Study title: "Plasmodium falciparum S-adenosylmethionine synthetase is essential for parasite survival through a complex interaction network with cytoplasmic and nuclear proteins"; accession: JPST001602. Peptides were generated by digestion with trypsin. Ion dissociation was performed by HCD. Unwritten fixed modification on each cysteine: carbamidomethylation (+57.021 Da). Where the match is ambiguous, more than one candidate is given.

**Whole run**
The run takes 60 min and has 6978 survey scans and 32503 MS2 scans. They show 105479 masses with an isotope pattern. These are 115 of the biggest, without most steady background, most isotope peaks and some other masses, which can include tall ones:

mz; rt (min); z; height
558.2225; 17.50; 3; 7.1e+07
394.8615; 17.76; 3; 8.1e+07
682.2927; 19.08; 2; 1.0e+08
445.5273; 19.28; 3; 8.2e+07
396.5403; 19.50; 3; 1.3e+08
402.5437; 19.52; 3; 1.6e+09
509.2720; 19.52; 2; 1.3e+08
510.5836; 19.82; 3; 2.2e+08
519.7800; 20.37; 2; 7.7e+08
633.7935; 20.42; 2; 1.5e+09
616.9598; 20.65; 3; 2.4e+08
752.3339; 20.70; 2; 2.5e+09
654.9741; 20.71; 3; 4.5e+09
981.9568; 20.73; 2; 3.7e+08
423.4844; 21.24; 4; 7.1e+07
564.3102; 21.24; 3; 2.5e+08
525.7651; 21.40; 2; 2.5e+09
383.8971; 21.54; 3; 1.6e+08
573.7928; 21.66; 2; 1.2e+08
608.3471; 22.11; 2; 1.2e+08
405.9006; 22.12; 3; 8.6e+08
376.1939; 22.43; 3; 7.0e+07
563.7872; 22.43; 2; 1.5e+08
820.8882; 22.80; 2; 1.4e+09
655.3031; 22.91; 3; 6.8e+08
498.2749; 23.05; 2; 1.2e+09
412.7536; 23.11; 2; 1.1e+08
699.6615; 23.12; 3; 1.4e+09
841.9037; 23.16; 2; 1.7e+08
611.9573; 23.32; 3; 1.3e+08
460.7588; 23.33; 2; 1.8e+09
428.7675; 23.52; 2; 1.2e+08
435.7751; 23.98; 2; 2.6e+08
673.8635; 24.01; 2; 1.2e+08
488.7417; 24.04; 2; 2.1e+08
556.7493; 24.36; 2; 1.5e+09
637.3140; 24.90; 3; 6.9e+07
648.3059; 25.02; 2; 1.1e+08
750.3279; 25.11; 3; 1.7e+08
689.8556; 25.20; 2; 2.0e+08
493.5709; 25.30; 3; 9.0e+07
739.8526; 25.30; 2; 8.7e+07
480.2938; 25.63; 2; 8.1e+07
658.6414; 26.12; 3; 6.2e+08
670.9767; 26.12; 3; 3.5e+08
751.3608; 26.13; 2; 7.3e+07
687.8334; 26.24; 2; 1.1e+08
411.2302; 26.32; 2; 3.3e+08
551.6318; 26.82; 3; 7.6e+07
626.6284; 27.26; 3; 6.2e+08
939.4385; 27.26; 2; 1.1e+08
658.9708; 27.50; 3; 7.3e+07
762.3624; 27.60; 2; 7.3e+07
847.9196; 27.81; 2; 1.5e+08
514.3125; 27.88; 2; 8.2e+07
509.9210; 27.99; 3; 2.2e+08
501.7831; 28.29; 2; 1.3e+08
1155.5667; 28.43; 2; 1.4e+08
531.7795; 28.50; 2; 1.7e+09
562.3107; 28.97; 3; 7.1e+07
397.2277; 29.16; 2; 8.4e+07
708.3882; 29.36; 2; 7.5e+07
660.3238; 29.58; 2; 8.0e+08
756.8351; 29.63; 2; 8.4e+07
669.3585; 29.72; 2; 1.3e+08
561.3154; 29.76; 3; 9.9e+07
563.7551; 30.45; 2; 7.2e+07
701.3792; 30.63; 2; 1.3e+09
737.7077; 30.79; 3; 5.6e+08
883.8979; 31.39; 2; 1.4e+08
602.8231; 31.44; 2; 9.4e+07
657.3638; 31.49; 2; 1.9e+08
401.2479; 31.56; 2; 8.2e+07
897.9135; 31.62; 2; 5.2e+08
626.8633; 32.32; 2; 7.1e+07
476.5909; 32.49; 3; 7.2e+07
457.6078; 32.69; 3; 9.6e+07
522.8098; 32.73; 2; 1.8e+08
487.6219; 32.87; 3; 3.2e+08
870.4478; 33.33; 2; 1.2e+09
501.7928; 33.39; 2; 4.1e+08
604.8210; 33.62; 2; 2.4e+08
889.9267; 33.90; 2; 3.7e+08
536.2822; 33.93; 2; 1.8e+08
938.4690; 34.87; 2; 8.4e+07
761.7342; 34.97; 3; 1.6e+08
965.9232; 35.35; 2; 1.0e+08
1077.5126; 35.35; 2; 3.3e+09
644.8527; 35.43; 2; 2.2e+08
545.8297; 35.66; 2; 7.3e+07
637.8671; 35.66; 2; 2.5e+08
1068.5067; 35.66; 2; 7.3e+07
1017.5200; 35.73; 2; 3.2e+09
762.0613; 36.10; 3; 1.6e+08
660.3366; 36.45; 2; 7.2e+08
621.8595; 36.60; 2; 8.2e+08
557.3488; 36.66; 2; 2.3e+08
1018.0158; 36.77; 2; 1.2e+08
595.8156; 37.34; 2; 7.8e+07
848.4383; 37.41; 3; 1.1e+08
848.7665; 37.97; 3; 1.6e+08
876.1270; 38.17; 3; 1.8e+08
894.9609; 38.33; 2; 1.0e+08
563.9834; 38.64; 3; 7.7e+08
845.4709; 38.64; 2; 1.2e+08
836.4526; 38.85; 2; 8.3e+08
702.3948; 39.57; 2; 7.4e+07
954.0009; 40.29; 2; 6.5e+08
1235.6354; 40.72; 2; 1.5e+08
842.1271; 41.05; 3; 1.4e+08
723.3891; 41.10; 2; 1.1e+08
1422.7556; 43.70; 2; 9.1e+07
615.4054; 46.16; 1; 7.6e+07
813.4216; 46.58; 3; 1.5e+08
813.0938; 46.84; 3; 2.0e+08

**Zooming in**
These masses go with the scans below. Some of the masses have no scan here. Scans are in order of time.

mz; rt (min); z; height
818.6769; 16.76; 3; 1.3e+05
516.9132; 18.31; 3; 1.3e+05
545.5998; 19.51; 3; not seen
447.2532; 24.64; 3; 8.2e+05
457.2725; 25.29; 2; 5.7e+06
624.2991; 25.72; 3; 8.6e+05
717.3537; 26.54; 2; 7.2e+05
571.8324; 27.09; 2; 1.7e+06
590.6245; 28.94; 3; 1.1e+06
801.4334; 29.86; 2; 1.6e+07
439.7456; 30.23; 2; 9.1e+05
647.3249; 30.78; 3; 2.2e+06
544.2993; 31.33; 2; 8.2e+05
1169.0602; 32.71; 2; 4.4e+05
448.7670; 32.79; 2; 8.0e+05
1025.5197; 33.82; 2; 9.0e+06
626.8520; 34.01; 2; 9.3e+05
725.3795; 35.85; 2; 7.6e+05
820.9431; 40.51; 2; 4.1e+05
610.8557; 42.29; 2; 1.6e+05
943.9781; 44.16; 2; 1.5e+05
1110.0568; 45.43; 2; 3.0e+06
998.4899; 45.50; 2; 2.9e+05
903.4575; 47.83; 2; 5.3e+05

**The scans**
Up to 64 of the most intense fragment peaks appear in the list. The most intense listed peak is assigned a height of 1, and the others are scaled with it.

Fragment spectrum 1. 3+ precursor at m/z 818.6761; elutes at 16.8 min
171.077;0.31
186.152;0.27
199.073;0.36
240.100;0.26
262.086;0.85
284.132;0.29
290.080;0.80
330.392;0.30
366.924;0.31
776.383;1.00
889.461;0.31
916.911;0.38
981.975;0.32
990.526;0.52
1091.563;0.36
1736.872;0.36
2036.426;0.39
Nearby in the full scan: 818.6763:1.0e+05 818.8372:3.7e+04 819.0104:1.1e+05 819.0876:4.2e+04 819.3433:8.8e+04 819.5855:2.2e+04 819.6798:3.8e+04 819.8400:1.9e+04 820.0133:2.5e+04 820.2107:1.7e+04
Ion assignments: 262.086 a2 | 290.080 b2 | 776.383 y6 | 889.461 y7 | 916.911 y15-NH3++ | 990.526 y8 | 1091.563 y9
Proposed peptide: CEEDAQQEDEETTIEEENKK
How sure: good, 90%

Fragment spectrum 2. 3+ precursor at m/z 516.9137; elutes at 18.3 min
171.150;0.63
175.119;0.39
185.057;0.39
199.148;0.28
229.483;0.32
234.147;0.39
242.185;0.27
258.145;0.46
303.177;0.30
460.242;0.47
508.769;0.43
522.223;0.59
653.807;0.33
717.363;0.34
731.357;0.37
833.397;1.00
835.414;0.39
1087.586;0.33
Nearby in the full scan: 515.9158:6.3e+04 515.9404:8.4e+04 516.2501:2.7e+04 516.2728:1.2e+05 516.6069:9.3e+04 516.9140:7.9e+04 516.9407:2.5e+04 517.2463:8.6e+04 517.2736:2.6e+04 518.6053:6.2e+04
Ion assignments: none made
Proposed peptide: unknown

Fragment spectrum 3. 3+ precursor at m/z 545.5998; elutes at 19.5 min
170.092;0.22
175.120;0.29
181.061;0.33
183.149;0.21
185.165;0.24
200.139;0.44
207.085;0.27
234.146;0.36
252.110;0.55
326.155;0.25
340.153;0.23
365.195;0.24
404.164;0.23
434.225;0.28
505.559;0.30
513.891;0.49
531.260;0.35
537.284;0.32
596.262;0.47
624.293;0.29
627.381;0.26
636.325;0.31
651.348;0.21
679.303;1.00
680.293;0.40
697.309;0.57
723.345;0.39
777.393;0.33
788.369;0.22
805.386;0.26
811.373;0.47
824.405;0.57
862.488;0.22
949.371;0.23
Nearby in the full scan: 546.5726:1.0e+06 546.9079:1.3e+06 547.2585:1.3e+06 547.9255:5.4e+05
Ion assignments: 234.146 y2 | 252.110 b2 | 340.153 b6-H2O++ | 365.195 b3 | 434.225 y4 | 596.262 b5 | 636.325 y6 | 679.303 b6-H2O | 680.293 b6-NH3 | 697.309 b6 | 723.345 y7 | 824.405 y8
Proposed peptide: HNICATITSTTAESK with an M+1 precursor
How sure: good, 90%

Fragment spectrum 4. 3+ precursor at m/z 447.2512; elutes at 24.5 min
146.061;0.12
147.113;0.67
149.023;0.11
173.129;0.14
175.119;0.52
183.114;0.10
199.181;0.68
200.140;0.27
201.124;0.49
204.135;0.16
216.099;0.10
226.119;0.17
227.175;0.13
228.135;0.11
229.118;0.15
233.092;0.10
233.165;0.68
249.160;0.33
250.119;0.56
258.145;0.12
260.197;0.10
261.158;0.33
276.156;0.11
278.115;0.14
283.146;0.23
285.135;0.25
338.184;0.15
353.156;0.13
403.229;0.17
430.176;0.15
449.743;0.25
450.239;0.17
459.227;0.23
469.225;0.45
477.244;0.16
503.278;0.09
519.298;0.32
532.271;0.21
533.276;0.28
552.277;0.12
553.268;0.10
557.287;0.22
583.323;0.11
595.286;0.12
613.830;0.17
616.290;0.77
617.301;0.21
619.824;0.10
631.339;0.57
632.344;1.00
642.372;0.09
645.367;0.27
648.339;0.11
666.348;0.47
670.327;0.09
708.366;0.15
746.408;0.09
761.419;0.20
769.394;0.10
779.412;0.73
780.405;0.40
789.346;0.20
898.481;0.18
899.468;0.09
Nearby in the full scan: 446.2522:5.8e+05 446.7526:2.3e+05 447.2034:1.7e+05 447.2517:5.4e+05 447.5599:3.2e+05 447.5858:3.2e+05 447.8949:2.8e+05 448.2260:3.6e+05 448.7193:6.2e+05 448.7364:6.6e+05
Ion assignments: 147.113 y1 | 199.181 a2 | 227.175 b2 | 258.145 y2-NH3 | 449.743 y7++ | 519.298 y4 | 557.287 y9++ | 613.830 y10++ | 648.339 y5 | 761.419 y6 | 898.481 y7
Proposed peptide: ILSQHLEPFQK
How sure: firm, 99%

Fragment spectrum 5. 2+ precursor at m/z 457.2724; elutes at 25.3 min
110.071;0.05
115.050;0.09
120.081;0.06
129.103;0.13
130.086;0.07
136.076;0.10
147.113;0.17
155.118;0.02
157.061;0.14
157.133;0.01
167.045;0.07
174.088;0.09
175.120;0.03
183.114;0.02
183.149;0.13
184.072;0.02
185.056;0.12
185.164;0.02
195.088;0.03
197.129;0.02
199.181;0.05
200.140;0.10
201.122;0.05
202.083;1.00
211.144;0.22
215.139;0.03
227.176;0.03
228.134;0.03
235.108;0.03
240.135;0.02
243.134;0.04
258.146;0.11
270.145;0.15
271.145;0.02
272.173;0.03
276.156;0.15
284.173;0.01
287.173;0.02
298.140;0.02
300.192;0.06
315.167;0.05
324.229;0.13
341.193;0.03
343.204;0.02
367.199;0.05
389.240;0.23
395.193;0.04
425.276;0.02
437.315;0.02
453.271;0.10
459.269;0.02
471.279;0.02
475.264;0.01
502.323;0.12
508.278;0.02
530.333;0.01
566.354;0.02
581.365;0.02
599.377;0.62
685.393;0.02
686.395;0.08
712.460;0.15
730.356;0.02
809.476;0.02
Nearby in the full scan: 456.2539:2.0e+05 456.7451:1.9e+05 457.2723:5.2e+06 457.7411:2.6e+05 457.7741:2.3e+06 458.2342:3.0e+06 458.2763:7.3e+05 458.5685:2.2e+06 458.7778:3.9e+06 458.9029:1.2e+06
Ion assignments: 129.103 y1-H2O | 130.086 y1-NH3 | 147.113 y1 | 174.088 a2 | 183.149 internal LP-CO | 184.072 b2-H2O | 185.056 b2-NH3 | 199.181 internal II-CO | 200.140 internal NL-CO | 202.083 b2 | 211.144 internal LP | 215.139 internal IE-CO | 227.176 internal II | 228.134 internal NL | 243.134 internal IE | 258.146 y2-H2O | 276.156 y2 | 287.173 a3 | 298.140 b3-NH3 | 300.192 y5++ | 315.167 b3 | 324.229 internal LPI | 389.240 y3 | 395.193 b4-NH3 | 437.315 internal LPII | 453.271 internal PIIE | 502.323 y4 | 508.278 b5-NH3 | 581.365 y5-H2O | 599.377 y5 | 712.460 y6 | 809.476 y7-NH3
Proposed peptide: SNLPIIEK
How sure: firm, 99%

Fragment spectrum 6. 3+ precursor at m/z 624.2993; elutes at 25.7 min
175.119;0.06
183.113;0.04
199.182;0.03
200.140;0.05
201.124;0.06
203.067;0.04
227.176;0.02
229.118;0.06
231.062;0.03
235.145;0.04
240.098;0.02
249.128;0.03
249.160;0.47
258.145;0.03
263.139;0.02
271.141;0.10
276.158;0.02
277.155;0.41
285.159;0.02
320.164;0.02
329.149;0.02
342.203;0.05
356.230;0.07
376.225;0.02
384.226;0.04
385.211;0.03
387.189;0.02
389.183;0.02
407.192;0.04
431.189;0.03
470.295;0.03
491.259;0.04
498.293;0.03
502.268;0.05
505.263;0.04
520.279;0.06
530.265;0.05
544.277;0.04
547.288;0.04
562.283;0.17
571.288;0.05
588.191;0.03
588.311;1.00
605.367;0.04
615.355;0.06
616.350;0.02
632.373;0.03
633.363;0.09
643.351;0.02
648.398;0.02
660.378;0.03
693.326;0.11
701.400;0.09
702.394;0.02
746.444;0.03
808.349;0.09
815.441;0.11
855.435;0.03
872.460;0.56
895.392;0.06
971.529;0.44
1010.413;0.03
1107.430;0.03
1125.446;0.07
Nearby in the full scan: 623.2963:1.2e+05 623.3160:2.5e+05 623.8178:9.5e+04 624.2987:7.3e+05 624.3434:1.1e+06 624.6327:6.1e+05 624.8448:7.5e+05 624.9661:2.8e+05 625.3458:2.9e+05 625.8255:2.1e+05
Ion assignments: 258.145 y2-H2O | 276.158 y2 | 387.189 y3-NH3 | 389.183 b3-H2O | 407.192 b3 | 502.268 b4-H2O | 505.263 y4 | 520.279 b4 | 544.277 y5-H2O | 562.283 y5 | 605.367 a5 | 615.355 b5-H2O | 633.363 b5 | 693.326 y6 | 746.444 b6 | 808.349 y7 | 895.392 y8 | 1010.413 y9 | 1107.430 y10-H2O | 1125.446 y10
Proposed peptide: YKDILIDDSDMGTQEK
How sure: firm, 99%
Likely interfering peptide: LYVGNIPGSATR (2+), giving 175.119 y1 | 277.155 b2 | 376.225 b3 | 491.259 y5 | 547.288 b5 | 588.311 y6 | 660.378 b6 | 701.400 y7 | 815.441 y8 | 872.460 y9 | 971.529 y10

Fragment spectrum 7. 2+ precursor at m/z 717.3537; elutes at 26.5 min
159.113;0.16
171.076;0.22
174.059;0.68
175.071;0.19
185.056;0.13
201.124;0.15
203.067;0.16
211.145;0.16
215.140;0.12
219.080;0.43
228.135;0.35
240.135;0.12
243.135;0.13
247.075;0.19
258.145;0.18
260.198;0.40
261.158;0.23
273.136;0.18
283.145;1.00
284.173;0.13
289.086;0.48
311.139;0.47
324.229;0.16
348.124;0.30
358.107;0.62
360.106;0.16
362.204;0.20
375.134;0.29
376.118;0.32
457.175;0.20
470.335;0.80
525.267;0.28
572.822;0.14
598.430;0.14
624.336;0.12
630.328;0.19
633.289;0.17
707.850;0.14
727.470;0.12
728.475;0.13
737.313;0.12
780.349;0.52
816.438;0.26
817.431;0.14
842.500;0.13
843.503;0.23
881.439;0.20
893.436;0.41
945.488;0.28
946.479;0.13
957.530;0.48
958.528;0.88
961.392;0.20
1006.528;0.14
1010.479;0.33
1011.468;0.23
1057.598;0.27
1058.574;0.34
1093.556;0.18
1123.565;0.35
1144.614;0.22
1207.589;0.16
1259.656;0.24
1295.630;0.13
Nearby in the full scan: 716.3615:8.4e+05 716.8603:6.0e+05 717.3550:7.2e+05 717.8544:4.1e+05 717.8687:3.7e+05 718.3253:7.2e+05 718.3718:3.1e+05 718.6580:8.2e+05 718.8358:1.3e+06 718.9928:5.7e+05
Ion assignments: 261.158 y2 | 283.145 a2 | 311.139 b2 | 362.204 y3 | 525.267 y4 | 624.336 y5 | 881.439 y7 | 1010.479 y8 | 1123.565 y9
Proposed peptide: YFIEEQVYTNK
How sure: firm, 99%

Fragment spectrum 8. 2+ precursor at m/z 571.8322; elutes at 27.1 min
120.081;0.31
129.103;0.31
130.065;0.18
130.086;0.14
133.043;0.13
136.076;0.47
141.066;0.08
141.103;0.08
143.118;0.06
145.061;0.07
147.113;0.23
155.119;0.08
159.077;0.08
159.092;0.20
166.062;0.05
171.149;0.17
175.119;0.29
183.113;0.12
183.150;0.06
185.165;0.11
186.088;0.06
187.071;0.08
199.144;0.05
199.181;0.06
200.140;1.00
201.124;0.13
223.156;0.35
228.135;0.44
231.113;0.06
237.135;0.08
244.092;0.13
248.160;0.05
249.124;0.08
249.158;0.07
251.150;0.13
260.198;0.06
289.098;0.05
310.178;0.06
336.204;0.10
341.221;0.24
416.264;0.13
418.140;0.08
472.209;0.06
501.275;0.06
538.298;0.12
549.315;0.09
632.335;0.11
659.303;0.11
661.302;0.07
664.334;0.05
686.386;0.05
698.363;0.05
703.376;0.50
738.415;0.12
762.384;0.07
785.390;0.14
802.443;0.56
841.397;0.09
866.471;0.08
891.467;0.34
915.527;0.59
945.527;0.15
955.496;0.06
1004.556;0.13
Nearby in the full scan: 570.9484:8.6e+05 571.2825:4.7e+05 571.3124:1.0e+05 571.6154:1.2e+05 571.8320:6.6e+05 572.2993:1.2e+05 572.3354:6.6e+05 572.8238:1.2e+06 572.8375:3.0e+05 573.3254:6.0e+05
Ion assignments: 175.119 y1 | 200.140 a2 | 228.135 b2 | 341.221 b3 | 416.264 y4 | 632.335 y6 | 703.376 y7 | 802.443 y8 | 915.527 y9
Proposed peptide: NILVATDVAAR
How sure: firm, 99%

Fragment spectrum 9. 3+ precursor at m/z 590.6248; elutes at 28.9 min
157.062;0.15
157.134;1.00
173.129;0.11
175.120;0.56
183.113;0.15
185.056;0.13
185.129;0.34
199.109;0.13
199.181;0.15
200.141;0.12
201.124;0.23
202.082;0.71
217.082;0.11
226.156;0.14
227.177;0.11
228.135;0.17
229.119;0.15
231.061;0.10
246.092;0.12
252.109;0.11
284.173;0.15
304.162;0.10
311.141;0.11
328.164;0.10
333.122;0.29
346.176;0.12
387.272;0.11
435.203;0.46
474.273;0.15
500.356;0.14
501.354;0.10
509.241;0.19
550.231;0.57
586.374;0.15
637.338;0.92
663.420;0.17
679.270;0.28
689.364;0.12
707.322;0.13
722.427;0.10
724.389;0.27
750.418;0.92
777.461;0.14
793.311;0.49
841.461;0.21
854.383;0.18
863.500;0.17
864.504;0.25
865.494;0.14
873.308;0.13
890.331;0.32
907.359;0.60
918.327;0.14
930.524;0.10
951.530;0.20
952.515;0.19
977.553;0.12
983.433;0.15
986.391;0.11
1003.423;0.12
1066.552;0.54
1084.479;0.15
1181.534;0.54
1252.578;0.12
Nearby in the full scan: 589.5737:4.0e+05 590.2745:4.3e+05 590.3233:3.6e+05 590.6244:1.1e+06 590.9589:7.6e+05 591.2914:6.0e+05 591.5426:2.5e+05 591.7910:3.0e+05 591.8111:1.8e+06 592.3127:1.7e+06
Ion assignments: 175.120 y1 | 226.156 b2 | 304.162 y2 | 328.164 internal PTF-H2O | 346.176 internal PTF | 435.203 y3 | 474.273 b4 | 509.241 internal PTFY | 550.231 y4 | 637.338 b5 | 679.270 y5 | 722.427 a6 | 750.418 b6 | 793.311 y6 | 863.500 b7 | 890.331 y7-NH3 | 907.359 y7 | 977.553 b8 | 1003.423 y8-NH3
Proposed peptide: KPTFYILNNEDMER
How sure: firm, 99%
Likely interfering peptide: ALSNMAPTEFYEMHK (3+), giving 185.129 b2 | 284.173 y2 | 707.322 y5 | 854.383 y6 | 983.433 y7 | 1084.479 y8 | 1181.534 y9 | 1252.578 y10

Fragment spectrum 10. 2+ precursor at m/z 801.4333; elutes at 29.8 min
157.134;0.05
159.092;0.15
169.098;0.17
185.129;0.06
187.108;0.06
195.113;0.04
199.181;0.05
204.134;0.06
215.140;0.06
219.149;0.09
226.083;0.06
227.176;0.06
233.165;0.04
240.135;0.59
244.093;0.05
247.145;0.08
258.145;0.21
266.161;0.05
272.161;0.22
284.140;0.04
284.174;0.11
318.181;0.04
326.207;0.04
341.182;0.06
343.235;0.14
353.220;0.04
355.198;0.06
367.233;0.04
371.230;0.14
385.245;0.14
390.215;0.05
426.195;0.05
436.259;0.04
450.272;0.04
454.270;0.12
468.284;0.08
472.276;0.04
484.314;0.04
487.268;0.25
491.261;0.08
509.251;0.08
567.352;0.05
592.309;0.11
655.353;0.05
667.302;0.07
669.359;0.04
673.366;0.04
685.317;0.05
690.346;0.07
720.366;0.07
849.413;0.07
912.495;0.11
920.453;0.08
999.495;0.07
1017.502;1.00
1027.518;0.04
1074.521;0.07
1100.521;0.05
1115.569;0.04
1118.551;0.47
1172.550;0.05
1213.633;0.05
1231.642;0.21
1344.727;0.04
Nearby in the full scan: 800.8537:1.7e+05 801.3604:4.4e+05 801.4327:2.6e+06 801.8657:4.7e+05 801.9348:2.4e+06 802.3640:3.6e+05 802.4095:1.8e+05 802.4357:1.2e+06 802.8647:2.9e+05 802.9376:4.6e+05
Ion assignments: 157.134 internal AL-CO | 159.092 imm(W) | 169.098 b2-H2O | 185.129 internal AL | 187.108 b2 | 199.181 internal LL-CO | 215.140 internal LT | 227.176 internal LL | 240.135 b3-H2O | 258.145 b3 | 272.161 internal SAL | 343.235 a4 | 353.220 b4-H2O | 371.230 b4 | 385.245 internal SALL | 484.314 b5 | 491.261 y4 | 509.251 y9++ | 567.352 b6-H2O | 592.309 y5 | 720.366 y6 | 849.413 y7 | 920.453 y8 | 999.495 y9-H2O | 1017.502 y9 | 1118.551 y10 | 1213.633 y11-H2O | 1231.642 y11 | 1344.727 y12
Proposed peptide: VSALLTPAEQTGTWK
How sure: firm, 99%

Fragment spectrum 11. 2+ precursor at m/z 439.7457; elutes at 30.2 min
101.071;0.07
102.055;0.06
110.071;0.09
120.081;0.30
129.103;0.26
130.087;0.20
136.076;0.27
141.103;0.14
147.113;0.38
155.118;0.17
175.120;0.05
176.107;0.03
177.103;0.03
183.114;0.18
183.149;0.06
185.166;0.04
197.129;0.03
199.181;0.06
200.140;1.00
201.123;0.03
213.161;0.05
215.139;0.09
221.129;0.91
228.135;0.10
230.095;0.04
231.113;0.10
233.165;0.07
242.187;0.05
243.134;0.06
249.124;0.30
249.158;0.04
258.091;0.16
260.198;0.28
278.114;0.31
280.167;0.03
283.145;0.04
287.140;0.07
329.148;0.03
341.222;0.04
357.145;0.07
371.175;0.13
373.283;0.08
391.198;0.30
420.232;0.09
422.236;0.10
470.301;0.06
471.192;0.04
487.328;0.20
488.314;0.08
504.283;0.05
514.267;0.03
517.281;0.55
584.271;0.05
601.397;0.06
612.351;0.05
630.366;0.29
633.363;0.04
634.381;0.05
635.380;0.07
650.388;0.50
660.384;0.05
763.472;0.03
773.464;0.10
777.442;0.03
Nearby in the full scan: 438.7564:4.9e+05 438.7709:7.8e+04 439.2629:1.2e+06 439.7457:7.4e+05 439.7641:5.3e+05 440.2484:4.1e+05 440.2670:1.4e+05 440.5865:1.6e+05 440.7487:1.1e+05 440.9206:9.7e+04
Ion assignments: 120.081 imm(F) | 129.103 y1-H2O | 130.087 y1-NH3 | 147.113 y1 | 221.129 a2 | 231.113 b2-H2O | 242.187 y2-H2O | 249.124 b2 | 260.198 y2 | 371.175 internal LPC | 420.232 y3 | 517.281 y4 | 630.366 y5 | 777.442 y6
Proposed peptide: TFLPCLK
How sure: firm, 99%

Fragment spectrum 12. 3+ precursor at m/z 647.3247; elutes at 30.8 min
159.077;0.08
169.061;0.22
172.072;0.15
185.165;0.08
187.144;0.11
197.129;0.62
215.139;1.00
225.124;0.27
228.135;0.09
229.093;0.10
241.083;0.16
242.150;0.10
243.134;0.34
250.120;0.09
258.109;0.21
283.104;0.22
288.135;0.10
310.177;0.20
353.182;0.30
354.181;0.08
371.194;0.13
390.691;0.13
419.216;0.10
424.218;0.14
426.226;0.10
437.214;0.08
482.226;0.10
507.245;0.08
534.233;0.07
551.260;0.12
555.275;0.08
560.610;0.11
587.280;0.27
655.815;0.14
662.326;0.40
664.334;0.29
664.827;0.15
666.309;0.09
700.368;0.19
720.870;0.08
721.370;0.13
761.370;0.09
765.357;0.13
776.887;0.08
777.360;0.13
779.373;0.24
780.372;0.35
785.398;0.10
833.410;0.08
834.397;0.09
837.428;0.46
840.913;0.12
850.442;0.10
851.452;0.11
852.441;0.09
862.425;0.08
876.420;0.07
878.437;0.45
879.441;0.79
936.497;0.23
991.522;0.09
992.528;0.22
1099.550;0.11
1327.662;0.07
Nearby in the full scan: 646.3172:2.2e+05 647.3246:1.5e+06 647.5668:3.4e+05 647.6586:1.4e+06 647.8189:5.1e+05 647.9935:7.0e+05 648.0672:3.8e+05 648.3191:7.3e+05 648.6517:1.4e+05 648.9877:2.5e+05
Ion assignments: 215.139 a2 | 225.124 b2-H2O | 228.135 internal LN | 229.093 internal NN | 242.150 internal LQ | 243.134 b2 | 258.109 internal QE | 310.177 y2 | 353.182 b3-H2O | 371.194 b3 | 419.216 y6++ | 424.218 y3 | 482.226 b4-H2O | 587.280 y4 | 655.815 y10-NH3++ | 664.334 y10++ | 700.368 y5 | 720.870 y11++ | 721.370 y11++ isotope | 776.887 y12-NH3++ | 785.398 y12++ | 837.428 y6 | 840.913 y13-NH3++ | 936.497 y7 | 1099.550 y8 | 1327.662 y10
Proposed peptide: ELQELNNYVHIYNYK
How sure: firm, 99%

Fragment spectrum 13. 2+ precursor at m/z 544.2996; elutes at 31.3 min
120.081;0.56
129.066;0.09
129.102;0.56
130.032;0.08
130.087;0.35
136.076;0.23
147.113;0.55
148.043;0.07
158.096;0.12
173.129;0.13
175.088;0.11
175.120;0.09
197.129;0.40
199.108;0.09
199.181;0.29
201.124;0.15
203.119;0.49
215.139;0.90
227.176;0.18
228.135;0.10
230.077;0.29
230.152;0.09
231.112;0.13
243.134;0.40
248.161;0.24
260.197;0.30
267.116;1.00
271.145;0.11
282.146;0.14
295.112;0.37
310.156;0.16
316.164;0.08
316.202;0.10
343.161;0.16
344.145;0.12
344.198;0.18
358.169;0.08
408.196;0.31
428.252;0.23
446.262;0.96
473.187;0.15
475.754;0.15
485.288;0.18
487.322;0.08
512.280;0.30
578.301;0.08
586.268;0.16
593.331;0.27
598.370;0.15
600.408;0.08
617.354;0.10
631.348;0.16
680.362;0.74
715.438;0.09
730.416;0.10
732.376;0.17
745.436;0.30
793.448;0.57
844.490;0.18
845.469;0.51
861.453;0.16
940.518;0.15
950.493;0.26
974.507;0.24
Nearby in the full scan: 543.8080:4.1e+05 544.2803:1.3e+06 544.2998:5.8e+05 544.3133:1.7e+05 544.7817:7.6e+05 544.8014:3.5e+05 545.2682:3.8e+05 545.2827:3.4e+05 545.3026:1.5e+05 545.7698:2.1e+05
Ion assignments: 129.102 y1-H2O | 130.087 y1-NH3 | 147.113 y1 | 215.139 a2 | 243.134 b2 | 260.197 y2 | 344.145 internal LDD | 473.187 internal ELDD | 485.288 y4-NH3 | 586.268 b5 | 617.354 y5 | 732.376 y6 | 845.469 y7 | 974.507 y8
Proposed peptide: IELDDIEIK
How sure: firm, 99%
Likely interfering peptide: M(+15.99)FLSFPTTK (2+), giving 248.161 y2 | 295.112 b2 | 408.196 b3 | 446.262 y4 | 593.331 y5 | 680.362 y6 | 793.448 y7 | 940.518 y8

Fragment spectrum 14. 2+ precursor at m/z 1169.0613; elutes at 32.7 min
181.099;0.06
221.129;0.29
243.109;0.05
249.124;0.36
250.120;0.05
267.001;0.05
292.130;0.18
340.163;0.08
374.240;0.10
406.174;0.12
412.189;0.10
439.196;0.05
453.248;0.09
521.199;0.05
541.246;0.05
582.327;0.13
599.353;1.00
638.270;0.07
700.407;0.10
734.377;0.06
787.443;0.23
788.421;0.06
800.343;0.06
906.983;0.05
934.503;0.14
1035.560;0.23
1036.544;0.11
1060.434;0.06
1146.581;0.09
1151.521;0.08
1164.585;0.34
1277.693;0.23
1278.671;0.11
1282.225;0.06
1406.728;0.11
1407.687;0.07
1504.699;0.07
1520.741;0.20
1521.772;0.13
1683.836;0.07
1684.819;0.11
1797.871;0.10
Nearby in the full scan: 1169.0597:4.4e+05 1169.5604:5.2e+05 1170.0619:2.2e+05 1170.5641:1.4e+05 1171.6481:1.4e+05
Ion assignments: 221.129 a2 | 243.109 internal QN | 249.124 b2 | 292.130 internal YQ | 340.163 internal PQN | 374.240 y3 | 406.174 internal YQN | 412.189 b3 | 453.248 internal PQNL | 521.199 internal NYNE | 582.327 y5-NH3 | 599.353 y5 | 700.407 y6 | 787.443 y7 | 934.503 y8 | 1035.560 y9 | 1060.434 b8 | 1146.581 y10-H2O | 1164.585 y10 | 1277.693 y11 | 1406.728 y12 | 1520.741 y13 | 1683.836 y14 | 1797.871 y15
Proposed peptide: TFYQNYNEIETFSTPQNLK
How sure: firm, 99%

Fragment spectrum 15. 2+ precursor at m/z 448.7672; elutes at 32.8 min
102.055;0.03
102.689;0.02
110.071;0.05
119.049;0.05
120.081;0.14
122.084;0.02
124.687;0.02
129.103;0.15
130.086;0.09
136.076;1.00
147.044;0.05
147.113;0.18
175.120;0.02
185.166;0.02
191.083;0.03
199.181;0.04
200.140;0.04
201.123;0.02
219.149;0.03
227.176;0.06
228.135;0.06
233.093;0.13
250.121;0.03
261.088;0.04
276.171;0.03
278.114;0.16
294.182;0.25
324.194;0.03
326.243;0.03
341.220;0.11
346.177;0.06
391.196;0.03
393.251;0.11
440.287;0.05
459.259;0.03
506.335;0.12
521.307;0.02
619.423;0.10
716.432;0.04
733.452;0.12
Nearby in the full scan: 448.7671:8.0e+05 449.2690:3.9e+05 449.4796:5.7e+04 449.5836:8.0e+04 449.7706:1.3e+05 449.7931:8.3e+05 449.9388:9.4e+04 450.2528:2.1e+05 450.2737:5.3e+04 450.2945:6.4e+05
Ion assignments: 120.081 imm(F) | 129.103 y1-H2O | 130.086 y1-NH3 | 136.076 imm(Y) | 147.113 y1 | 199.181 internal IL-CO | 200.140 internal NI-CO | 227.176 internal IL | 228.135 internal NI | 250.121 a2 | 261.088 b2-NH3 | 276.171 y2-H2O | 278.114 b2 | 294.182 y2 | 326.243 internal ILV | 341.220 internal NIL | 391.196 b3 | 393.251 y3 | 440.287 internal NILV | 506.335 y4 | 619.423 y5 | 716.432 y6-NH3
Proposed peptide: YNILVFK
How sure: firm, 99%

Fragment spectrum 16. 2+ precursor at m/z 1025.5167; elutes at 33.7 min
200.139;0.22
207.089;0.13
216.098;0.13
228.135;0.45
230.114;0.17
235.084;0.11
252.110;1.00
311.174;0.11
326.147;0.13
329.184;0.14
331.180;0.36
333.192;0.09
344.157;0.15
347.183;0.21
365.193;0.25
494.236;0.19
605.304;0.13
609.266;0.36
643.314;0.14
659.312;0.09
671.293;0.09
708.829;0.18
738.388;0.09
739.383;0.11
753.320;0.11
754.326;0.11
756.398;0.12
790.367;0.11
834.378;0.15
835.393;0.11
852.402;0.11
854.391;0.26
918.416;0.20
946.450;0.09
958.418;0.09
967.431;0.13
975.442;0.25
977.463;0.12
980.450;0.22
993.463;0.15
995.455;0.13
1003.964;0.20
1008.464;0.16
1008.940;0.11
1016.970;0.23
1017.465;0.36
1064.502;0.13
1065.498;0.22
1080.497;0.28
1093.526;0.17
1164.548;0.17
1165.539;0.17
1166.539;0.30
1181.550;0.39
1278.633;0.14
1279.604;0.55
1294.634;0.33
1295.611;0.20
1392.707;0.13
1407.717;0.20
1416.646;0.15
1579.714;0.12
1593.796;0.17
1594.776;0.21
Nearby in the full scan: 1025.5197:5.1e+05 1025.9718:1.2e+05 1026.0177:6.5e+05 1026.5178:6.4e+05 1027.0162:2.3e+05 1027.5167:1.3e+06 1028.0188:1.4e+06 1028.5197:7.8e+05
Ion assignments: none made
Proposed peptide: unidentified

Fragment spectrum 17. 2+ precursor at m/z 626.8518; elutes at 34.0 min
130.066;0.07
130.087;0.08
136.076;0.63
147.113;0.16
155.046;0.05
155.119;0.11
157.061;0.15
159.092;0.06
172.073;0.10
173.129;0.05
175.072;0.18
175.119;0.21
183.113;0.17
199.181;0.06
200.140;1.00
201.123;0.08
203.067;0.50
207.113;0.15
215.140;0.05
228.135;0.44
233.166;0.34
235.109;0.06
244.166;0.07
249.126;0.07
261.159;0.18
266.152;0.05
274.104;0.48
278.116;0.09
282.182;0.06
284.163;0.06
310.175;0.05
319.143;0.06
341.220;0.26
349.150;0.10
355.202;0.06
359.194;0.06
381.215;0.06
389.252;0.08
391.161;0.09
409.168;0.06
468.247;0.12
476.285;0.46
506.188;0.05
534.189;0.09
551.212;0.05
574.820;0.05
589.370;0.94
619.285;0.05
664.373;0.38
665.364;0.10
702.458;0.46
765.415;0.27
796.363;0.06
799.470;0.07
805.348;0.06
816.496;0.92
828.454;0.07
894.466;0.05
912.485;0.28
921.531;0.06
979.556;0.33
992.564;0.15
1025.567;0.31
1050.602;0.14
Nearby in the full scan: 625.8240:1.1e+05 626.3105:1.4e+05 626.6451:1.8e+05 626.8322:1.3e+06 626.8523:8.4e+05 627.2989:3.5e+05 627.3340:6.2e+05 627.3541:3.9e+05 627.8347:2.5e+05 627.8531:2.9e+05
Ion assignments: 130.087 y1-NH3 | 136.076 imm(Y) | 147.113 y1 | 200.140 a2 | 228.135 b2 | 284.163 y5++ | 310.175 y2 | 341.220 b3 | 381.215 y3 | 468.247 y4 | 664.373 y6 | 765.415 y7 | 894.466 y8-H2O | 912.485 y8 | 1025.567 y9
Proposed peptide: NLLFTPVSAYK
How sure: firm, 99%

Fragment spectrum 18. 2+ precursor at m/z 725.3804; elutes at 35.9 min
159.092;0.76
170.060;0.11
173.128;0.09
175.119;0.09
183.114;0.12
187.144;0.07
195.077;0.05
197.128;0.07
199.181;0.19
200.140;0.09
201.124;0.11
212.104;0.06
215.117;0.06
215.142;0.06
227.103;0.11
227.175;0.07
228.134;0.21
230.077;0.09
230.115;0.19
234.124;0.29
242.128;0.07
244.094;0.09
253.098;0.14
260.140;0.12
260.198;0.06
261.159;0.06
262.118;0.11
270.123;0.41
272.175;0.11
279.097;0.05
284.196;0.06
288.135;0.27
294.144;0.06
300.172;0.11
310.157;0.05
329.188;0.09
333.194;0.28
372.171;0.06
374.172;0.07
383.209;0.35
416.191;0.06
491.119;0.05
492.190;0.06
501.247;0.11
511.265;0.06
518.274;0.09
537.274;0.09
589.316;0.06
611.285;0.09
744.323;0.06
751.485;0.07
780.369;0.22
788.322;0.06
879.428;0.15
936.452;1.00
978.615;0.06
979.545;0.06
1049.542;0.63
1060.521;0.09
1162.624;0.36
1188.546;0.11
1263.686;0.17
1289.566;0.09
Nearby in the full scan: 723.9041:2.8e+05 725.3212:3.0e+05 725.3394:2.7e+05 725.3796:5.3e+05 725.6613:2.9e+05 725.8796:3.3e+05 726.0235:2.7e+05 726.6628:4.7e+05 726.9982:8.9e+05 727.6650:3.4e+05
Ion assignments: 159.092 imm(W) | 175.119 y1 | 199.181 internal II-CO | 227.175 internal II | 244.094 internal NE | 260.140 a2 | 270.123 b2-H2O | 284.196 internal IIG | 288.135 b2 | 383.209 b3-H2O | 537.274 y4 | 780.369 y6 | 879.428 y7 | 936.452 y8 | 1049.542 y9 | 1162.624 y10 | 1263.686 y11
Proposed peptide: WTIIGVNEFTNR
How sure: firm, 99%

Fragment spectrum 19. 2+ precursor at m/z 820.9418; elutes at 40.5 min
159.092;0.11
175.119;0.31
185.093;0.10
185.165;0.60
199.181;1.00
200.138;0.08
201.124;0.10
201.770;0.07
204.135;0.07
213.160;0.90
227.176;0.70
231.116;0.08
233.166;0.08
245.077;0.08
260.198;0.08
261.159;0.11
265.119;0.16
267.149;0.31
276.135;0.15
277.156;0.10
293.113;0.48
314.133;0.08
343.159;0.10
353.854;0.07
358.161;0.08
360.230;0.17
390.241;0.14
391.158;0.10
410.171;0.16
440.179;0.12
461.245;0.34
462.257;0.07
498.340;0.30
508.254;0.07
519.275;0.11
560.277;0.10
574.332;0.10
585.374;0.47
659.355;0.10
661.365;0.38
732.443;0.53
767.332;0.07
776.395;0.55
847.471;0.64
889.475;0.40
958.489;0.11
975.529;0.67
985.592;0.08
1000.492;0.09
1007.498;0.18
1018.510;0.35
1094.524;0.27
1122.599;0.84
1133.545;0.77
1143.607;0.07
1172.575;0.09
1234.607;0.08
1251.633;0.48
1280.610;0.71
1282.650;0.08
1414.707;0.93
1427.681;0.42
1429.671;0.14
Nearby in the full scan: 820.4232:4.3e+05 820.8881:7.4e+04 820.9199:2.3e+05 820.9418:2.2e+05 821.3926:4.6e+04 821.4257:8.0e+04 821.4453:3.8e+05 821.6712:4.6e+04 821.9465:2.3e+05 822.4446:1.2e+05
Ion assignments: 175.119 y1 | 185.093 internal SP | 199.181 a2 | 227.176 b2 | 265.119 internal YE-CO | 276.135 internal FQ | 277.156 internal IY | 293.113 internal YE | 390.241 b3 | 498.340 y4 | 585.374 y5 | 732.443 y6 | 776.395 b6-H2O | 847.471 y7 | 975.529 y8 | 1122.599 y9 | 1234.607 y10-NH3 | 1251.633 y10 | 1414.707 y11
Proposed peptide: IIYEFQDFSPILR
How sure: firm, 99%

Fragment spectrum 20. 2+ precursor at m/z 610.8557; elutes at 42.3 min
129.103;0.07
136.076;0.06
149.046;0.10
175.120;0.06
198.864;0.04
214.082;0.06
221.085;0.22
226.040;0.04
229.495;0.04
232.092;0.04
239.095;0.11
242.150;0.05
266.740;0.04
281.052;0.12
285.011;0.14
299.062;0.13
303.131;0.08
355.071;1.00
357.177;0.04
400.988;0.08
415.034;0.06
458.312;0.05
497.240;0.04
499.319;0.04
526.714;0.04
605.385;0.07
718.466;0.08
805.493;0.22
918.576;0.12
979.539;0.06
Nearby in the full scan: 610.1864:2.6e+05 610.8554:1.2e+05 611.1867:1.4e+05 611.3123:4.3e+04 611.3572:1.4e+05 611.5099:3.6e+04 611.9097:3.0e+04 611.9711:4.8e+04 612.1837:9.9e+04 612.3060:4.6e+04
Ion assignments: 175.120 y1 | 214.082 b3-H2O | 232.092 b3 | 242.150 internal GAL | 303.131 b4 | 458.312 y4 | 605.385 y5 | 718.466 y6 | 805.493 y7 | 918.576 y8
Proposed peptide: SSGALSIFGLIR
How sure: firm, 99%

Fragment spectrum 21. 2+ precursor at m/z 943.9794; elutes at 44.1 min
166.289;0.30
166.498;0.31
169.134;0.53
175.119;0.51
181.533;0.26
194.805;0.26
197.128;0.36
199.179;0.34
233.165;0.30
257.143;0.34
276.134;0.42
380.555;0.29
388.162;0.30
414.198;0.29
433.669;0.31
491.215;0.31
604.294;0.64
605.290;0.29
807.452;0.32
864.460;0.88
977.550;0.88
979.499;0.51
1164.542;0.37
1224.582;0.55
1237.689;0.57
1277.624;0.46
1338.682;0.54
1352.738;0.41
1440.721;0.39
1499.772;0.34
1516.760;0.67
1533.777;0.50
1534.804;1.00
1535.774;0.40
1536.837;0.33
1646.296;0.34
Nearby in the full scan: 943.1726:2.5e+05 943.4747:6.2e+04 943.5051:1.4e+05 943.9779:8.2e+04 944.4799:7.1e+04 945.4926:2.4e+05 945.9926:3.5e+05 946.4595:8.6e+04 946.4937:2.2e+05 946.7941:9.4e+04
Ion assignments: 175.119 y1 | 388.162 b3 | 414.198 internal LGNE | 807.452 y6 | 864.460 y7 | 977.550 y8 | 1237.689 y10 | 1352.738 y11 | 1499.772 y12
Proposed peptide: LNCFDFILGNEILYR
How sure: firm, 99%

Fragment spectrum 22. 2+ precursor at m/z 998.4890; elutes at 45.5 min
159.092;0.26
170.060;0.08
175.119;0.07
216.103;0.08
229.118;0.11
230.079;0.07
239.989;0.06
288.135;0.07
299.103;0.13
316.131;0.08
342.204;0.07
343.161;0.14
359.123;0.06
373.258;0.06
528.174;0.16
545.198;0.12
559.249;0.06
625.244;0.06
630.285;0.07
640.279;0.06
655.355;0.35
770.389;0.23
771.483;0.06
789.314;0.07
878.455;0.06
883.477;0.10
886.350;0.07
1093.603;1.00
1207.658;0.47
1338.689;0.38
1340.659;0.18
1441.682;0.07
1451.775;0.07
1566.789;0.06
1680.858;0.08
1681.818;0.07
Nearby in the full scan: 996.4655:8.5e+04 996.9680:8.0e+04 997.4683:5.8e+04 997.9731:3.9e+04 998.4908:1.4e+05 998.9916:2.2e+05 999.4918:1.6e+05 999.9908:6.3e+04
Ion assignments: 159.092 imm(W) | 175.119 y1 | 229.118 internal DL | 230.079 internal ND | 288.135 a2 | 316.131 b2 | 342.204 internal LID | 343.161 internal NDL | 359.123 internal END | 528.174 b4-NH3 | 545.198 b4 | 640.279 b5-H2O | 655.355 y5 | 770.389 y6 | 789.314 b6 | 883.477 y7 | 886.350 b7-NH3 | 1093.603 y9 | 1207.658 y10 | 1338.689 y11 | 1451.775 y12 | 1566.789 y13 | 1680.858 y14
Proposed peptide: WENDLMNPLIDAYVFR
How sure: firm, 99%

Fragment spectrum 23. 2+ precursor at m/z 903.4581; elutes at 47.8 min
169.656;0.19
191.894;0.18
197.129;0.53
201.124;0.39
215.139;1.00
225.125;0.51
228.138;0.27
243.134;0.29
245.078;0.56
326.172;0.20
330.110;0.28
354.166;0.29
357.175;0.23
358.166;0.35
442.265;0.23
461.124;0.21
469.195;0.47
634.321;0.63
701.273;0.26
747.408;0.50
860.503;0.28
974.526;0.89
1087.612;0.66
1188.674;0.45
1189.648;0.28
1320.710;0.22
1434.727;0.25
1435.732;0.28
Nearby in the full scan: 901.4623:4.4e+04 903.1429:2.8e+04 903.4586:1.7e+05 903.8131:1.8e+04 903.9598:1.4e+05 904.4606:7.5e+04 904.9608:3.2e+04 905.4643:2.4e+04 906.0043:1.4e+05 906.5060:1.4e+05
Ion assignments: 215.139 a2 | 225.125 b2-H2O | 243.134 b2 | 245.078 internal ED | 354.166 b3-H2O | 357.175 internal INE | 442.265 internal TINL | 469.195 b4-H2O | 634.321 y5 | 701.273 b6-H2O | 747.408 y6 | 860.503 y7 | 974.526 y8 | 1087.612 y9 | 1188.674 y10 | 1434.727 y12 | 1435.732 y12 isotope
Proposed peptide: ELEDMTINLINELMK
How sure: firm, 99%

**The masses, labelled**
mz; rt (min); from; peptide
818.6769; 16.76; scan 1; CEEDAQQEDEETTIEEENKK
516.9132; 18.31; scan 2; no label
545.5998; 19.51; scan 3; HNICATITSTTAESK with an M+1 precursor
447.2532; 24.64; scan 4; ILSQHLEPFQK
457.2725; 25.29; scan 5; SNLPIIEK
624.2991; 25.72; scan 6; YKDILIDDSDMGTQEK
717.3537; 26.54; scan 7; YFIEEQVYTNK
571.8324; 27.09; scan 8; NILVATDVAAR
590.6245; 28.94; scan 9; KPTFYILNNEDMER
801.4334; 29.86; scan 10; VSALLTPAEQTGTWK
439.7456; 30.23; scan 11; TFLPCLK
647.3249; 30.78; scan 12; ELQELNNYVHIYNYK
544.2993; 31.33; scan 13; IELDDIEIK
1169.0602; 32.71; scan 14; TFYQNYNEIETFSTPQNLK
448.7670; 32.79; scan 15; YNILVFK
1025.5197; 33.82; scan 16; no label
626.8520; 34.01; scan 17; NLLFTPVSAYK
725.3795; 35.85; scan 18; WTIIGVNEFTNR
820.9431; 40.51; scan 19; IIYEFQDFSPILR
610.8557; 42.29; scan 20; SSGALSIFGLIR
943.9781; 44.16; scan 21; LNCFDFILGNEILYR
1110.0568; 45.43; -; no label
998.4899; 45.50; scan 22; WENDLMNPLIDAYVFR
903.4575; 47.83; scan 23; ELEDMTINLINELMK